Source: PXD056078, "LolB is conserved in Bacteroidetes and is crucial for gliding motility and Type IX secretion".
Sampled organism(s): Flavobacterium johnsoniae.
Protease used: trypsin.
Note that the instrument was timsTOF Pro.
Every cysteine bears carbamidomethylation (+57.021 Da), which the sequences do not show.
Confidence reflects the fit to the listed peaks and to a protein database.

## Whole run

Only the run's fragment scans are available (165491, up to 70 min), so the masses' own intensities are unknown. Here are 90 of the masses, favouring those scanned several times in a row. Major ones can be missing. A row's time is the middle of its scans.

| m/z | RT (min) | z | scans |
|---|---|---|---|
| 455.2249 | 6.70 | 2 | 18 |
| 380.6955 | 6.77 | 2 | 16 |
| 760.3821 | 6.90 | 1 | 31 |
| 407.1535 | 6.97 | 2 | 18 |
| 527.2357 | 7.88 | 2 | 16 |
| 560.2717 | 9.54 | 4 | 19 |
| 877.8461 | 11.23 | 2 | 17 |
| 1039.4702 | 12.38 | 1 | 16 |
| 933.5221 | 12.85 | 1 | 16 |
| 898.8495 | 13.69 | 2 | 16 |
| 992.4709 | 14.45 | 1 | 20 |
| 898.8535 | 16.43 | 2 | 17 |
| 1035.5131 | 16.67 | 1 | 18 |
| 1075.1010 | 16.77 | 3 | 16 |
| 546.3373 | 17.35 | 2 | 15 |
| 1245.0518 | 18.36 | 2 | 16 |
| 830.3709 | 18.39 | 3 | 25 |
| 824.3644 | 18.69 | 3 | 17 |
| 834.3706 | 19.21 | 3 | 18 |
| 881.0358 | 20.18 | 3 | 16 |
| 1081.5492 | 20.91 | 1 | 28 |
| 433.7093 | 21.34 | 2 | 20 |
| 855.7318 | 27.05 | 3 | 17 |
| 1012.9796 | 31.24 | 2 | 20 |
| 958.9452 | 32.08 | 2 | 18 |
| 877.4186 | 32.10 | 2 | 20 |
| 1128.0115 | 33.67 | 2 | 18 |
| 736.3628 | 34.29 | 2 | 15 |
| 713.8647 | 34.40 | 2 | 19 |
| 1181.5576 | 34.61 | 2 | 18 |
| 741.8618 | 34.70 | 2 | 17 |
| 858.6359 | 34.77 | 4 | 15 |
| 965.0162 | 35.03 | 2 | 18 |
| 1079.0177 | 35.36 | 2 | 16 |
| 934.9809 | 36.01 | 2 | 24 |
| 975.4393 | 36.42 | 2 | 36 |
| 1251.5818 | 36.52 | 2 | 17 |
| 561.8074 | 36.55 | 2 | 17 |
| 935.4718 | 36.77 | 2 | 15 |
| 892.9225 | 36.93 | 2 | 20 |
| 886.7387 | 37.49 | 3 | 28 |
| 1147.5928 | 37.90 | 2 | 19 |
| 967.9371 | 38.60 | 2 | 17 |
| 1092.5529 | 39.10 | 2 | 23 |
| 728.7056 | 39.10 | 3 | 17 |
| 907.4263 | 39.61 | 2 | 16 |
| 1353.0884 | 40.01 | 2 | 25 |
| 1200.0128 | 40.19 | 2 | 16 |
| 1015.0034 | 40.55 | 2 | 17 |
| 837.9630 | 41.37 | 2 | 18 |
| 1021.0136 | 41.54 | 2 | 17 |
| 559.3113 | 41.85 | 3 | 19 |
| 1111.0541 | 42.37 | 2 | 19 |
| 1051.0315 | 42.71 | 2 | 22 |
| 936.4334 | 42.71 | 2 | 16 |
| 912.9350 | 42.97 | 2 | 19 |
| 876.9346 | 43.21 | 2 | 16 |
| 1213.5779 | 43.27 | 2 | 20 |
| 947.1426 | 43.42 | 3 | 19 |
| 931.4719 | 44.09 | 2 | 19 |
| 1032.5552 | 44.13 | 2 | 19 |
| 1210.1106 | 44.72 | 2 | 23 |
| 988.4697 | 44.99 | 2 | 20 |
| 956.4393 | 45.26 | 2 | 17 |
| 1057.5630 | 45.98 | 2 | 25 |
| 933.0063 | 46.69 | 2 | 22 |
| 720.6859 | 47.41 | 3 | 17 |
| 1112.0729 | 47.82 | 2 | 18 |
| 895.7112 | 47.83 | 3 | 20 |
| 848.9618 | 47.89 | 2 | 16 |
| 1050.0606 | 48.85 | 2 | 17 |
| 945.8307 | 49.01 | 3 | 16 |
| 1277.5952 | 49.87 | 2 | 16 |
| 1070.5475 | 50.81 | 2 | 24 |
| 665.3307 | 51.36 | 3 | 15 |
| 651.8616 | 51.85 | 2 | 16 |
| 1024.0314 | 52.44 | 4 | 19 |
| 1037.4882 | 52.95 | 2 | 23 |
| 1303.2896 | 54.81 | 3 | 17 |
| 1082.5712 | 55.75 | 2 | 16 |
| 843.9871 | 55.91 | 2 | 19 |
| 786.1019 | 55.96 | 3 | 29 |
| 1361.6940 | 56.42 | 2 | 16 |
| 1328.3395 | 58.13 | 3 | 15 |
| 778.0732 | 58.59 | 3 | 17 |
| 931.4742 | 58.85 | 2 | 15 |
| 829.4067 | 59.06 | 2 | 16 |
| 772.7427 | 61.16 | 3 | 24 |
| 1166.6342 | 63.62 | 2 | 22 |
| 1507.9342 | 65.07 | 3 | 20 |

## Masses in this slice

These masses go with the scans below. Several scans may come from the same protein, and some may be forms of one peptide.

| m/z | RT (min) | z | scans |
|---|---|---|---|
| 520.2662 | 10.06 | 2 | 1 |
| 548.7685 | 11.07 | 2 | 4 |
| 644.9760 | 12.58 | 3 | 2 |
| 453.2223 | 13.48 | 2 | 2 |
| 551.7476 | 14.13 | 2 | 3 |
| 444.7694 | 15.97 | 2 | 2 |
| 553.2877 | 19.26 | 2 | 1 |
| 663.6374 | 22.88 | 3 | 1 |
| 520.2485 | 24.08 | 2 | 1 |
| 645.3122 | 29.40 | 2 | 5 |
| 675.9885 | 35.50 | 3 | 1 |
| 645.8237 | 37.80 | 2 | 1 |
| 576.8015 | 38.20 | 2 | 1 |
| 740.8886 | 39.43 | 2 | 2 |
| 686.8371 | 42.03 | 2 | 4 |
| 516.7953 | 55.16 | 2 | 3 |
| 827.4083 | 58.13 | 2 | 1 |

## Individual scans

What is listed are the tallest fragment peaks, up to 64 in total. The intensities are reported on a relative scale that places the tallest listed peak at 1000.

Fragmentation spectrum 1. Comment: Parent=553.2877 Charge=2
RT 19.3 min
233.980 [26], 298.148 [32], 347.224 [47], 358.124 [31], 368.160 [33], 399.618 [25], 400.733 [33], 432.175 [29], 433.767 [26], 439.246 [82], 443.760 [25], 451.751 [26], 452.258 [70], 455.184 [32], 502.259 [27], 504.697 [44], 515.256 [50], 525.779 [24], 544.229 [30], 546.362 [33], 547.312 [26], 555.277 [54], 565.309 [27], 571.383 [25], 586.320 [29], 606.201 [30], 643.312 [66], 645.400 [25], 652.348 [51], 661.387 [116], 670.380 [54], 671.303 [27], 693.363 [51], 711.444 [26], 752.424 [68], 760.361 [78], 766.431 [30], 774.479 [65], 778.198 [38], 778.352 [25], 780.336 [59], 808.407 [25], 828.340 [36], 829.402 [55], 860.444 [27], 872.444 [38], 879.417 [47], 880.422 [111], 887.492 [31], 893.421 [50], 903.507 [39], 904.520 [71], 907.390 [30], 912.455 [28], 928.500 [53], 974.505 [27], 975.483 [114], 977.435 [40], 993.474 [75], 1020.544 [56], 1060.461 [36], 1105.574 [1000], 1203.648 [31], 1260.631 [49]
Best match: SDELDKALSK, very likely
Source protein: Candidate esterase Carbohydrate esterase family 4 (Fjoh_3917, A5FCZ8)
Peak assignments: 1105.574 is parent | 661.387 is y6 | 452.258 is y8++ | 774.479 is y7 | 347.224 is y3 | 903.507 is y8 | 872.444 is b8 | 546.362 is y5

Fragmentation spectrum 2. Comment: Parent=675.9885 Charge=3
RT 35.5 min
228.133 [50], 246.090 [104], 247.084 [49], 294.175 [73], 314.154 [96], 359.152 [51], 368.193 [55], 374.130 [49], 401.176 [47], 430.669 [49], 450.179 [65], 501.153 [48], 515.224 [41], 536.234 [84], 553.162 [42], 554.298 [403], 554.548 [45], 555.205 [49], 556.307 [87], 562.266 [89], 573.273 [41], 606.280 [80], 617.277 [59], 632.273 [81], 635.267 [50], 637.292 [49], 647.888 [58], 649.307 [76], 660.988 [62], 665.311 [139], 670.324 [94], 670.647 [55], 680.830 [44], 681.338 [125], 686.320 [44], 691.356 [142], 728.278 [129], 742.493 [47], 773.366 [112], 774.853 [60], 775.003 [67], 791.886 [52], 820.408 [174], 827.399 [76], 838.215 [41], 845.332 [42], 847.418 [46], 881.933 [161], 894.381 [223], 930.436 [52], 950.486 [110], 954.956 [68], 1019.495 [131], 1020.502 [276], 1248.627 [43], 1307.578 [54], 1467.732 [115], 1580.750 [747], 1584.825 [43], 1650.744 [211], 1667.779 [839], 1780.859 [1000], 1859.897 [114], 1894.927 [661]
Best match: MNLSGYNNLAQEHPYFK, near certain
Source protein: DUF3810 domain-containing protein (Fjoh_2397, A5FHA1)
Peak assignments: 1780.859 is y15 | 1667.779 is y14 | 1580.750 is y13 | 1894.927 is y16 | 554.298 is y4 | 894.381 is b8 | 1650.744 is y14-NH3 | 820.408 is y6 | 881.933 is y15-H2O++ | 691.356 is y5 | 1019.495 is y8 | 246.090 is b2 | 670.324 is parent-NH3+++ | 930.436 is y7-H2O | 228.133 is NL internal | 680.830 is y11++

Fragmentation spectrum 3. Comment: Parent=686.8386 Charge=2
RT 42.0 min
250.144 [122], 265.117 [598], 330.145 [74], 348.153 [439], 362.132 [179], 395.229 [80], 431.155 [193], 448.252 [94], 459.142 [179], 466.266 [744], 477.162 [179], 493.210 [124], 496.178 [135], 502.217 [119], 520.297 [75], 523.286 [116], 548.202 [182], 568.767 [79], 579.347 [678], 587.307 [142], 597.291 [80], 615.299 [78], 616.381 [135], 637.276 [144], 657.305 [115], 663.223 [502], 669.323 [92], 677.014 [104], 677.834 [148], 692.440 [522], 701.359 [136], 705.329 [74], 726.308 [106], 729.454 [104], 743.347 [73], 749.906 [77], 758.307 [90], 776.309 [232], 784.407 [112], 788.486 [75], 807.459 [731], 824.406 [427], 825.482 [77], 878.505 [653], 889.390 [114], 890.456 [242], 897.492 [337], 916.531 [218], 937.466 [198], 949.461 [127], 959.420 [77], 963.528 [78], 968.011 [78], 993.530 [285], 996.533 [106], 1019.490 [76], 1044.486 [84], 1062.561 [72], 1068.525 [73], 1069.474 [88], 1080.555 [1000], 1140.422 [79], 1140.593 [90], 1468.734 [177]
Best match: EYSDADLLAFTK, near certain
Source protein: DUF3810 domain-containing protein (Fjoh_2397, A5FHA1)
Peak assignments: 1080.555 is y10 | 466.266 is y4 | 807.459 is y7 | 579.347 is y5 | 878.505 is y8 | 265.117 is a2 | 692.440 is y6 | 663.223 is b6-H2O | 993.530 is y9 | 776.309 is b7-H2O | 548.202 is b5-H2O | 362.132 is b3-H2O | 477.162 is b4-H2O | 677.834 is parent-H2O++ | 889.390 is b8-H2O | 448.252 is y4-H2O | 395.229 is y3 | 1062.561 is y10-H2O

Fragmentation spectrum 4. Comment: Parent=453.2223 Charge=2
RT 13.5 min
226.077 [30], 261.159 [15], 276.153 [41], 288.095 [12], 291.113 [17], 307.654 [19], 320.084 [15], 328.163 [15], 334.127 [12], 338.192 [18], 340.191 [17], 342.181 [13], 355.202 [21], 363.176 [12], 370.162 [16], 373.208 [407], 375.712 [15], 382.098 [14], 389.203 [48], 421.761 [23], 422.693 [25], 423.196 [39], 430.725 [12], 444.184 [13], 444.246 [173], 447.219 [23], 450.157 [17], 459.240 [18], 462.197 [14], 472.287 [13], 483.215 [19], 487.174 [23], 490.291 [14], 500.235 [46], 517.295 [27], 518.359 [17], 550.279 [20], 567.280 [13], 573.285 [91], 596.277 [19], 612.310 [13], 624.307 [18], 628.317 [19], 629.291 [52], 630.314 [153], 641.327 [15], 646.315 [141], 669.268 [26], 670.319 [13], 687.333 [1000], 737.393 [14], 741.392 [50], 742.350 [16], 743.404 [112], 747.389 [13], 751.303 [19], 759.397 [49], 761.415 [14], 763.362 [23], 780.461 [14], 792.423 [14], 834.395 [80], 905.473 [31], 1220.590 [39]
Best match: AFGGEAPEK, near certain
Source protein: Candidate esterase Carbohydrate esterase family 4 (Fjoh_3917, A5FCZ8)
Peak assignments: 687.333 is y7 | 373.208 is y3 | 444.246 is y4 | 630.314 is y6 | 573.285 is y5 | 834.395 is y8 | 276.153 is y2 | 355.202 is y3-H2O | 462.197 is b5 | 612.310 is y6-H2O | 444.184 is b5-H2O

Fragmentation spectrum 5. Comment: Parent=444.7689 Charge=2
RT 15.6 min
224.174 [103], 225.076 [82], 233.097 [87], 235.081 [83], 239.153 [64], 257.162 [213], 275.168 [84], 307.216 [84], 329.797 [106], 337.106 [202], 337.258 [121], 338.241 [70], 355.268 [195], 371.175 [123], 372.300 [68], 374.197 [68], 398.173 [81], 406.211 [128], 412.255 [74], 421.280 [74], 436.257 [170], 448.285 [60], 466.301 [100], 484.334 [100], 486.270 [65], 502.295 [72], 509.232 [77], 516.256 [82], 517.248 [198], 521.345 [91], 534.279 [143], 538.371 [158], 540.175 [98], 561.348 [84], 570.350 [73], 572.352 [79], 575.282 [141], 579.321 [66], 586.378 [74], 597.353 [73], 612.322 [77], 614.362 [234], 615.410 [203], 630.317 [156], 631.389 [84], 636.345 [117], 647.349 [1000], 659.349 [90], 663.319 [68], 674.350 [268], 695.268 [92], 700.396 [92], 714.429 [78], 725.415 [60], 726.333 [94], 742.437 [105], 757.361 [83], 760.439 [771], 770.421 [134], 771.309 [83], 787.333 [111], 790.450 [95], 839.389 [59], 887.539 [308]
Best match: KLLQMQK, near certain
Source protein: Candidate esterase Carbohydrate esterase family 4 (Fjoh_3917, A5FCZ8)
Peak assignments: 647.349 is y5 | 760.439 is y6 | 614.362 is b5 | 257.162 is y2-H2O | 517.248 is y4-NH3 | 355.268 is b3 | 436.257 is parent-NH3++ | 630.317 is y5-NH3 | 534.279 is y4 | 406.211 is y3 | 337.258 is b3-H2O | 742.437 is b6 | 224.174 is b2-H2O | 466.301 is b4-NH3 | 275.168 is y2 | 516.256 is y4-H2O | 714.429 is a6 | 597.353 is b5-NH3 | 338.241 is b3-NH3 | 486.270 is LLQM internal | 725.415 is b6-NH3

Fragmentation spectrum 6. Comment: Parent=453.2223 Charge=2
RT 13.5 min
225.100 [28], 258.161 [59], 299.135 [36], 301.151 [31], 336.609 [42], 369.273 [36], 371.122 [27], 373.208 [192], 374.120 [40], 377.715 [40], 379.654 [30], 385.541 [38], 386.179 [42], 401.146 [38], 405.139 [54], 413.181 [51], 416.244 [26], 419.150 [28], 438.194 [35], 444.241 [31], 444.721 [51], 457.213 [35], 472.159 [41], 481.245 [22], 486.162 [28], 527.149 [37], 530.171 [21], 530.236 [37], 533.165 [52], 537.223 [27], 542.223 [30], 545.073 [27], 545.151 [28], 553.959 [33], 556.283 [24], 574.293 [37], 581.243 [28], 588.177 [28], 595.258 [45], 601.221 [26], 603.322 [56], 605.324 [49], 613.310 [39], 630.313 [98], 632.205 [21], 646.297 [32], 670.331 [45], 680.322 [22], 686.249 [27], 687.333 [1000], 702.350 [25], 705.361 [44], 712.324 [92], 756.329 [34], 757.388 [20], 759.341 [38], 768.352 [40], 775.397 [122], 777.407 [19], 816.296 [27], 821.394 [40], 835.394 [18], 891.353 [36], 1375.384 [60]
The same precursor as scan 4 and at about the same time. Recurring here: scan 4's y3, y4, y6 and y7.
Best match: AFGGEAPEK, very likely
Source protein: Candidate esterase Carbohydrate esterase family 4 (Fjoh_3917, A5FCZ8)
Peak assignments: 687.333 is y7 | 373.208 is y3 | 630.313 is y6 | 759.341 is b8 | 444.241 is y4

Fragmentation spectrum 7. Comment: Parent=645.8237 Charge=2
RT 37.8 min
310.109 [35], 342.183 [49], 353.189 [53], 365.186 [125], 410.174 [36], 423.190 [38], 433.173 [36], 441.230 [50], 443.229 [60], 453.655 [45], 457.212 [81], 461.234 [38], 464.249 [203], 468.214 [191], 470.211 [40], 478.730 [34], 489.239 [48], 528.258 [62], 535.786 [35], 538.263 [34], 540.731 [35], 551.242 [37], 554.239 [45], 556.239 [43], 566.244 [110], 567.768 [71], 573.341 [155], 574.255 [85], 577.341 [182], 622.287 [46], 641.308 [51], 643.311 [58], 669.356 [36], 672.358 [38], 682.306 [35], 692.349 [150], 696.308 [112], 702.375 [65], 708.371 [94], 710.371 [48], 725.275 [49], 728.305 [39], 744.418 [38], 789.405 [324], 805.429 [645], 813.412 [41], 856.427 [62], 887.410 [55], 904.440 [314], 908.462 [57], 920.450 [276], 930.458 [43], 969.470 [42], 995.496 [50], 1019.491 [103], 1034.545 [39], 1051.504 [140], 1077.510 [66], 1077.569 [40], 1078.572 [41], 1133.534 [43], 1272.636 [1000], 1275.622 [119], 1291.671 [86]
Best match: QEIDPMIVSMK, near certain
Source protein: Candidate esterase Carbohydrate esterase family 4 (Fjoh_3917, A5FCZ8)
Peak assignments: 805.429 is y7 | 920.450 is y8 | 464.249 is y4 | 468.214 is b4-H2O | 577.341 is y5 | 365.186 is y3 | 696.308 is b6-H2O | 566.244 is b5-NH3 | 708.371 is y6 | 457.212 is IDPM internal | 908.462 is b8-H2O | 353.189 is b3-H2O | 995.496 is b9-H2O | 342.183 is PMI internal

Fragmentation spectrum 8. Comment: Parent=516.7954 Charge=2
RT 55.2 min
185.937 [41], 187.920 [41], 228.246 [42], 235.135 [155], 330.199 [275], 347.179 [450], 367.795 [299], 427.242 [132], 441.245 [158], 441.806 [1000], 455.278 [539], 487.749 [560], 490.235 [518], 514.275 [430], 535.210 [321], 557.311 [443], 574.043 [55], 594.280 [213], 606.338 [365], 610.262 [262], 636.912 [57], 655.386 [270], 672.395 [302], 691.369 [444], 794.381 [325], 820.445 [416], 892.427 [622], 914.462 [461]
Best match: TVKLTEEGR, long shot
Source protein: Transcriptional regulator (BKM63_16770, A0A1J7BPA2), if the peptide is right
Peak assignments: 490.235 is y4 | 672.395 is b6

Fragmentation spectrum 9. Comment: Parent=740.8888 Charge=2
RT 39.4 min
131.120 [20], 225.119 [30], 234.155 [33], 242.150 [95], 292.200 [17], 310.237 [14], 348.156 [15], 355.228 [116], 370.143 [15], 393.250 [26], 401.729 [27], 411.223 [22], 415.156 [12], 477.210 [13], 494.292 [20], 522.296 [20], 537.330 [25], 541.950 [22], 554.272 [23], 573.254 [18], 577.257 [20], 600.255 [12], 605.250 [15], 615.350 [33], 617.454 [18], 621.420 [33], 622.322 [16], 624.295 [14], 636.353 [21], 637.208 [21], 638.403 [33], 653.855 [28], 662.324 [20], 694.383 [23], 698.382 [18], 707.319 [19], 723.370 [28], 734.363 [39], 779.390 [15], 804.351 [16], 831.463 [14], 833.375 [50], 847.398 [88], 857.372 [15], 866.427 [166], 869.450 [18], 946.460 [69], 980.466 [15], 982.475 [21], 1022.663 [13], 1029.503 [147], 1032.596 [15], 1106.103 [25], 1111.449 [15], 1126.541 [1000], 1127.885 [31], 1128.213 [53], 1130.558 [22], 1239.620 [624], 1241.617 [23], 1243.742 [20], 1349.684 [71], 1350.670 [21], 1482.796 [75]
Best match: IQLPYSQEEVFK, near certain
Source protein: DUF3810 domain-containing protein (Fjoh_2397, A5FHA1)
Peak assignments: 1126.541 is y9 | 1239.620 is y10 | 866.427 is y7 | 1029.503 is y8 | 355.228 is b3 | 242.150 is b2 | 1349.684 is y11-H2O | 615.350 is b5 | 225.119 is b2-NH3 | 393.250 is y3 | 1350.670 is y11-NH3 | 522.296 is y4 | 779.390 is y6 | 348.156 is PYS internal

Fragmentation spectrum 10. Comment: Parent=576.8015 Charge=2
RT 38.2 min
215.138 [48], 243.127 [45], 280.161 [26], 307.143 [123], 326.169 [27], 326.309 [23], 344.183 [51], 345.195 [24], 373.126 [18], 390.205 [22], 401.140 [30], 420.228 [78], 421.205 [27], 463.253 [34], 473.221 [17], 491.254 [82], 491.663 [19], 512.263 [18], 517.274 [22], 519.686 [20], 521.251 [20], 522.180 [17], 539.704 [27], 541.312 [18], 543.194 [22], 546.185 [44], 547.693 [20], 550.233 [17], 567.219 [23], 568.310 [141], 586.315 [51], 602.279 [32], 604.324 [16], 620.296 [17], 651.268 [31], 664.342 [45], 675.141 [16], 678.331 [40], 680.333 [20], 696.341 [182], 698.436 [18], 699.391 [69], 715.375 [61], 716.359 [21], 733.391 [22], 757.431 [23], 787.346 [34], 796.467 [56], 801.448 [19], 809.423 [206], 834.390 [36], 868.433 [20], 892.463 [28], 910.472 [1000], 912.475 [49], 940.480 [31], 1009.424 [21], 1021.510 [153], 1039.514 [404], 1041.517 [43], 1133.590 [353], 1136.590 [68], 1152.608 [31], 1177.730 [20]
Best match: IETLEFICK, near certain
Source protein: Candidate esterase Carbohydrate esterase family 4 (Fjoh_3917, A5FCZ8)
Peak assignments: 910.472 is y7 | 1039.514 is y8 | 809.423 is y6 | 696.341 is y5 | 1021.510 is y8-H2O | 307.143 is y2 | 491.254 is TLEF internal | 420.228 is y3 | 715.375 is b6-H2O | 344.183 is b3 | 586.315 is b5 | 215.138 is a2 | 678.331 is y5-H2O | 892.463 is y7-H2O | 326.169 is b3-H2O | 390.205 is LEF internal | 550.233 is EFIC internal

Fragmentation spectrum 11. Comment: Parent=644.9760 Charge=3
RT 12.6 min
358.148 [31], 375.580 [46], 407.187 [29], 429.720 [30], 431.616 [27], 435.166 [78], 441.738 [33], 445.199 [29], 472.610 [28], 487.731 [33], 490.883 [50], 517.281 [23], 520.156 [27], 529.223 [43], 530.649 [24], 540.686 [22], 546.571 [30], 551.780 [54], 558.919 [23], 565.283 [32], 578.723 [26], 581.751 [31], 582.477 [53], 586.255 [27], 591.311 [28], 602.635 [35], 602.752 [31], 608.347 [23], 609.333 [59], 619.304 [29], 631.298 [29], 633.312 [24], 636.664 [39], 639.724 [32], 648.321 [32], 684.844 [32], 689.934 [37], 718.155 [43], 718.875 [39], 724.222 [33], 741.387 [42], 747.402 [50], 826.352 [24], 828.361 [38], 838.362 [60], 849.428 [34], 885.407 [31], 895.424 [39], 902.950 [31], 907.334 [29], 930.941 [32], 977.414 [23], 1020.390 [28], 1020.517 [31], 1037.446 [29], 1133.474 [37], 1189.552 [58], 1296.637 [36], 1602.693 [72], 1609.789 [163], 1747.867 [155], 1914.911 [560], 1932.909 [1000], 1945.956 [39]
Best match: EGHEIAGHGYHHYNALK, very likely
Source protein: Candidate esterase Carbohydrate esterase family 4 (Fjoh_3917, A5FCZ8)
Peak assignments: 1609.789 is y14 | 435.166 is b4-H2O | 1602.693 is b14 | 551.780 is y9++ | 828.361 is b15-H2O++ | 1296.637 is y11 | 441.738 is y7++ | 885.407 is b16-NH3++ | 407.187 is b8-H2O++ | 608.347 is y5

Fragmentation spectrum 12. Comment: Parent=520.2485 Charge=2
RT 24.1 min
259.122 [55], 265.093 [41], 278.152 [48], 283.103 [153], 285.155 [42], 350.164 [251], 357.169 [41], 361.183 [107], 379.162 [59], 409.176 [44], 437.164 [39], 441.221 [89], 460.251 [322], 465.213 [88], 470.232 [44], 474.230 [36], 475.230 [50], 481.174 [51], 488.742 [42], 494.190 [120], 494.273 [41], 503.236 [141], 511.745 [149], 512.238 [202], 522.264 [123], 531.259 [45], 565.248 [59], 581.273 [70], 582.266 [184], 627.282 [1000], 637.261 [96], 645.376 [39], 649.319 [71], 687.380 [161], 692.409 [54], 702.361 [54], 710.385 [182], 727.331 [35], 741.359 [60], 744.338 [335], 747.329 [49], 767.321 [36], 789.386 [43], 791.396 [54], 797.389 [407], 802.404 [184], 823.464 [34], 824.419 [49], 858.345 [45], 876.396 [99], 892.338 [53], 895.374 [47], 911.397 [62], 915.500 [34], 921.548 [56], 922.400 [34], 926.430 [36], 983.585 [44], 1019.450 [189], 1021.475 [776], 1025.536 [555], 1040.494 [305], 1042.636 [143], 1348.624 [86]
Best match: QNGIDAYMK, very likely
Source protein: Candidate esterase Carbohydrate esterase family 4 (Fjoh_3917, A5FCZ8)
Peak assignments: 627.282 is y5 | 797.389 is y7 | 744.338 is b7-H2O | 283.103 is b3-NH3 | 441.221 is y3 | 581.273 is b6-H2O | 481.174 is DAYM internal | 278.152 is y2 | 285.155 is NGI internal

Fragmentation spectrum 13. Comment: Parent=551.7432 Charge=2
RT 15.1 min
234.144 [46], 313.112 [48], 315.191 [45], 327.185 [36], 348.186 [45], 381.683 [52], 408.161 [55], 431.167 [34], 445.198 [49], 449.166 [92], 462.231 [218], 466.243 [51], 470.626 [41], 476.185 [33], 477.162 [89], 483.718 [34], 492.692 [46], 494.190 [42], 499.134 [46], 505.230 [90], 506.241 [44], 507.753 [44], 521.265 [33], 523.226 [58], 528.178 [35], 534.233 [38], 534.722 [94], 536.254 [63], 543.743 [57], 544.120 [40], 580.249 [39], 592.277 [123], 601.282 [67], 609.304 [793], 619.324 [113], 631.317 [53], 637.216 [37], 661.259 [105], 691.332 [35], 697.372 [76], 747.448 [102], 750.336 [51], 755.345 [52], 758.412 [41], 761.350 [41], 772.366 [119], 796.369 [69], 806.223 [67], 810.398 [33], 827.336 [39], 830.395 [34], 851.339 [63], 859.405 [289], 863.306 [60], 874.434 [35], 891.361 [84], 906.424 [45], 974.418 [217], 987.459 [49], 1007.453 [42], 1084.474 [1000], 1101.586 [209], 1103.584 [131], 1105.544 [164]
Best match: QDSYFNNSK, near certain
Source protein: Candidate esterase Carbohydrate esterase family 4 (Fjoh_3917, A5FCZ8)
Peak assignments: 609.304 is y5 | 859.405 is y7 | 462.231 is y4 | 974.418 is y8 | 592.277 is y5-NH3 | 772.366 is y6 | 477.162 is b4-NH3 | 851.339 is b7-H2O | 755.345 is y6-NH3 | 445.198 is y4-NH3 | 313.112 is b3-H2O | 234.144 is y2 | 348.186 is y3 | 494.190 is b4 | 476.185 is b4-H2O

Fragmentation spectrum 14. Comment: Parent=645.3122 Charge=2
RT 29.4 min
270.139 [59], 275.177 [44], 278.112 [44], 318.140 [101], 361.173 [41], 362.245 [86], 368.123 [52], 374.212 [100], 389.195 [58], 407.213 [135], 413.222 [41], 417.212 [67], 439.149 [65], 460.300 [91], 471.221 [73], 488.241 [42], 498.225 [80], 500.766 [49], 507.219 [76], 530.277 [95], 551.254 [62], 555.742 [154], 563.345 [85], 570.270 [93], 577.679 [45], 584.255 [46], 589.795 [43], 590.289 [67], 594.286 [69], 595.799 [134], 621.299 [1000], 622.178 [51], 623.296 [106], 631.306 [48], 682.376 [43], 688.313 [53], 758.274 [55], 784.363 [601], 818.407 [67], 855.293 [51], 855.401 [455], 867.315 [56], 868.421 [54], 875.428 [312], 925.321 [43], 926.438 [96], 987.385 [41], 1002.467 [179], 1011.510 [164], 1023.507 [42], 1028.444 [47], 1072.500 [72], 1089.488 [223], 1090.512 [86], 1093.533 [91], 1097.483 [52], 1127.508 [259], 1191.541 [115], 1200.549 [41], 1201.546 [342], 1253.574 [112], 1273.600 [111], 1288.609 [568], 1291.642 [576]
Best match: VTSFAYPYGER, near certain
Source protein: Candidate esterase Carbohydrate esterase family 4 (Fjoh_3917, A5FCZ8)
Peak assignments: 621.299 is y5 | 784.363 is y6 | 855.401 is y7 | 1002.467 is y8 | 507.219 is y4-NH3 | 417.212 is b4-H2O

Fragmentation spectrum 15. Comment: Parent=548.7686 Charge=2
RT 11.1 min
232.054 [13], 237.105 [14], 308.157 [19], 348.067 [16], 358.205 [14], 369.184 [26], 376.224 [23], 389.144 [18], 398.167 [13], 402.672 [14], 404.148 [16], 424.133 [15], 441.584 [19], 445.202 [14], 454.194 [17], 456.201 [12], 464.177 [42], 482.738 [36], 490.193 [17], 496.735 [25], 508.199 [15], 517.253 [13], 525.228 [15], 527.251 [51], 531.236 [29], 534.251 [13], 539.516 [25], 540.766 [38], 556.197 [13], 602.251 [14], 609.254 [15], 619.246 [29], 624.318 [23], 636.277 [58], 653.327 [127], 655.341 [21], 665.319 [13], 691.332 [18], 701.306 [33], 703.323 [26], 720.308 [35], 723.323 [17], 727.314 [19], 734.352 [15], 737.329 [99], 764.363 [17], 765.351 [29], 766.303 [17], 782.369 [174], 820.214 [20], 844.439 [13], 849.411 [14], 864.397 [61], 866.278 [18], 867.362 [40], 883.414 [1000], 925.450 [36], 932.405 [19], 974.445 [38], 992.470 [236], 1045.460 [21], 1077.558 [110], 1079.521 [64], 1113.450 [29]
Best match: NVTENYQTK, near certain
Source protein: Candidate esterase Carbohydrate esterase family 4 (Fjoh_3917, A5FCZ8)
Peak assignments: 883.414 is y7 | 782.369 is y6 | 653.327 is y5 | 482.738 is y8-H2O++ | 765.351 is y6-NH3 | 376.224 is y3 | 932.405 is b8-H2O | 764.363 is y6-H2O | 358.205 is y3-H2O

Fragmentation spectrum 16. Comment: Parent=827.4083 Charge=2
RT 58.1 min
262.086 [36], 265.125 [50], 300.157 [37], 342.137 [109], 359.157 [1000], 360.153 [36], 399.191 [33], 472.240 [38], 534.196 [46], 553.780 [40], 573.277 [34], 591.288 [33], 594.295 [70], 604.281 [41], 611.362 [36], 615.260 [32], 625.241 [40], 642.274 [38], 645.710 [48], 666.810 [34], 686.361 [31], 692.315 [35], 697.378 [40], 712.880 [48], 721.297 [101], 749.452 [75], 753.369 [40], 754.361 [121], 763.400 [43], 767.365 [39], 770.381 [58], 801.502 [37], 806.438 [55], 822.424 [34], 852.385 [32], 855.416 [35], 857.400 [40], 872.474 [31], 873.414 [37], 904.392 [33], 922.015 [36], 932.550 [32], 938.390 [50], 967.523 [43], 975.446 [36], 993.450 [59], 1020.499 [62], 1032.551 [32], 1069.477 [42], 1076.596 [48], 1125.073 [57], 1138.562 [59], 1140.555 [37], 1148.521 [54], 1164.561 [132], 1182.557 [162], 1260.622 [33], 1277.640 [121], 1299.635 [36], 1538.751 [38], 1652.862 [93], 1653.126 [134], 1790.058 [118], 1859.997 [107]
Best match: FYTLSDLDNLLPEN, toss-up
Source protein: Candidate esterase Carbohydrate esterase family 4 (Fjoh_3917, A5FCZ8), if the peptide is right
Peak assignments: 359.157 is y3 | 1182.557 is b10 | 1164.561 is b10-H2O | 1277.640 is b11-H2O | 594.295 is b5-H2O | 1069.477 is b9 | 472.240 is y4

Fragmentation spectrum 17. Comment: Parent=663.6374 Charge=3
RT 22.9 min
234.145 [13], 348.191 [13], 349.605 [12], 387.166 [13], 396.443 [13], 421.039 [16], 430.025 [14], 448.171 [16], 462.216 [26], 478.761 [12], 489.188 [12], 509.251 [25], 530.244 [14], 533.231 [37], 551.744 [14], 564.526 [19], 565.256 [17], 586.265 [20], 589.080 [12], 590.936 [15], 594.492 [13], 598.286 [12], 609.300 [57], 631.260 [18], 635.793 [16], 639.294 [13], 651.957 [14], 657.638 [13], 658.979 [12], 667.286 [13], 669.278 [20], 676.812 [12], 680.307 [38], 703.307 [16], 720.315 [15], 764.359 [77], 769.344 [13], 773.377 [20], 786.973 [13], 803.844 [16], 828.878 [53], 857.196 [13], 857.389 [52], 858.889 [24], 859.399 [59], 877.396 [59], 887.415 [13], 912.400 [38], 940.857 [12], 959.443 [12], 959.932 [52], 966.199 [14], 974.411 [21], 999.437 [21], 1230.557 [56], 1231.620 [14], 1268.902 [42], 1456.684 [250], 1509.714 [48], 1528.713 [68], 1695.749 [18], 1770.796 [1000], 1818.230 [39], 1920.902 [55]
Against scan 13, this peptide measures about 886.42 Da heavier. The peaks in common include that scan's y2, y3, y5, y7 and y8.
Best match: AFGGEAPEKQDSYFNNSK, near certain
Source protein: Candidate esterase Carbohydrate esterase family 4 (Fjoh_3917, A5FCZ8)
Peak assignments: 1770.796 is y16 | 1456.684 is y12 | 764.359 is y13++ | 859.399 is y7 | 877.396 is y16-NH3++ | 609.300 is y5 | 1230.557 is y10 | 828.878 is y14++ | 857.389 is y15++ | 1509.714 is y13-H2O | 680.307 is y11++ | 533.231 is b6 | 974.411 is y8 | 1695.749 is y15-H2O | 590.936 is y16+++ | 720.315 is y12-NH3++ | 551.744 is y9++ | 234.145 is y2 | 887.415 is b9 | 657.638 is parent-H2O+++ | 348.191 is y3 | 959.443 is y17++ | 598.286 is PEKQD internal

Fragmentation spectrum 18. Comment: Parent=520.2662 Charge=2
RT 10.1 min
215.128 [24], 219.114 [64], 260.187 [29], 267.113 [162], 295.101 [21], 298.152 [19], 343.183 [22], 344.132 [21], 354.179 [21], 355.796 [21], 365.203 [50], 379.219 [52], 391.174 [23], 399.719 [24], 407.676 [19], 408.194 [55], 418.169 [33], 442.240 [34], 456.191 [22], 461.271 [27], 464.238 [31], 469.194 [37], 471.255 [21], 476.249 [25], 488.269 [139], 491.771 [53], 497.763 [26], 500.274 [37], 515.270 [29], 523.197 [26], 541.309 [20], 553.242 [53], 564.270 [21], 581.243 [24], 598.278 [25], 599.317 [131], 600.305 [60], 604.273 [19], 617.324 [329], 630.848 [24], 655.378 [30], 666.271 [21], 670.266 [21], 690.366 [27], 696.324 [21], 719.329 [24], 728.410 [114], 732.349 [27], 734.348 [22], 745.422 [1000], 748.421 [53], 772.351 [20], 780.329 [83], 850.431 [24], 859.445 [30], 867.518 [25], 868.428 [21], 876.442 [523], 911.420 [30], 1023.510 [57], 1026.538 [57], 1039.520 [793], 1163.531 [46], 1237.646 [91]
Best match: YMKENNLK, very likely
Source protein: Candidate esterase Carbohydrate esterase family 4 (Fjoh_3917, A5FCZ8)
Peak assignments: 745.422 is y6 | 1039.520 is parent | 617.324 is y5 | 267.113 is a2 | 599.317 is y5-H2O | 780.329 is b6 | 600.305 is y5-NH3 | 859.445 is y7-NH3 | 471.255 is y4-NH3

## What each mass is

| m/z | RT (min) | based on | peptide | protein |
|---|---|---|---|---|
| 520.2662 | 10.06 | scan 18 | YMKENNLK | Candidate esterase Carbohydrate esterase family 4 (A5FCZ8) |
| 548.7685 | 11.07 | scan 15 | NVTENYQTK | Candidate esterase Carbohydrate esterase family 4 (A5FCZ8) |
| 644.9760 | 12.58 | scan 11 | EGHEIAGHGYHHYNALK | Candidate esterase Carbohydrate esterase family 4 (A5FCZ8) |
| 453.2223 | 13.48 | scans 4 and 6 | AFGGEAPEK | Candidate esterase Carbohydrate esterase family 4 (A5FCZ8) |
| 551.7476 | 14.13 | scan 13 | QDSYFNNSK | Candidate esterase Carbohydrate esterase family 4 (A5FCZ8) |
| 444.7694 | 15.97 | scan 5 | KLLQMQK | Candidate esterase Carbohydrate esterase family 4 (A5FCZ8) |
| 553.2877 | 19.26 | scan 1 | SDELDKALSK | Candidate esterase Carbohydrate esterase family 4 (A5FCZ8) |
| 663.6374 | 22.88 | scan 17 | AFGGEAPEKQDSYFNNSK | Candidate esterase Carbohydrate esterase family 4 (A5FCZ8) |
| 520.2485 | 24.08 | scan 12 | QNGIDAYMK | Candidate esterase Carbohydrate esterase family 4 (A5FCZ8) |
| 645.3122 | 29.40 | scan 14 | VTSFAYPYGER | Candidate esterase Carbohydrate esterase family 4 (A5FCZ8) |
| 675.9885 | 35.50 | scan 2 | MNLSGYNNLAQEHPYFK | DUF3810 domain-containing protein (A5FHA1) |
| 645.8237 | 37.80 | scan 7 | QEIDPMIVSMK | Candidate esterase Carbohydrate esterase family 4 (A5FCZ8) |
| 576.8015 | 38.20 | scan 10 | IETLEFICK | Candidate esterase Carbohydrate esterase family 4 (A5FCZ8) |
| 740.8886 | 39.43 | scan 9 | IQLPYSQEEVFK | DUF3810 domain-containing protein (A5FHA1) |
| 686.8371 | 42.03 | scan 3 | EYSDADLLAFTK | DUF3810 domain-containing protein (A5FHA1) |
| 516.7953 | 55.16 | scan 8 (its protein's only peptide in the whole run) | TVKLTEEGR (only a guess) | Transcriptional regulator (A0A1J7BPA2), if the peptide is right (rests on one peptide) |
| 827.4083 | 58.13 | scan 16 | FYTLSDLDNLLPEN (uncertain) | Candidate esterase Carbohydrate esterase family 4 (A5FCZ8), if the peptide is right |

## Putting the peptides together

- Scans 1, 4, 5, 6, 7, 10, 11, 12, 13, 14, 15, 17 and 18: 12 peptides of Candidate esterase Carbohydrate esterase family 4 (Fjoh_3917, A5FCZ8). These scans cover residues 79-102, 106-125, 131-151, 160-177 and 220-245 of its 259 residues. Scan 16 may belong here too.
- Scans 2, 3 and 9: 3 peptides of DUF3810 domain-containing protein (Fjoh_2397, A5FHA1). These scans cover residues 122-133 and 154-182 of its 353 residues.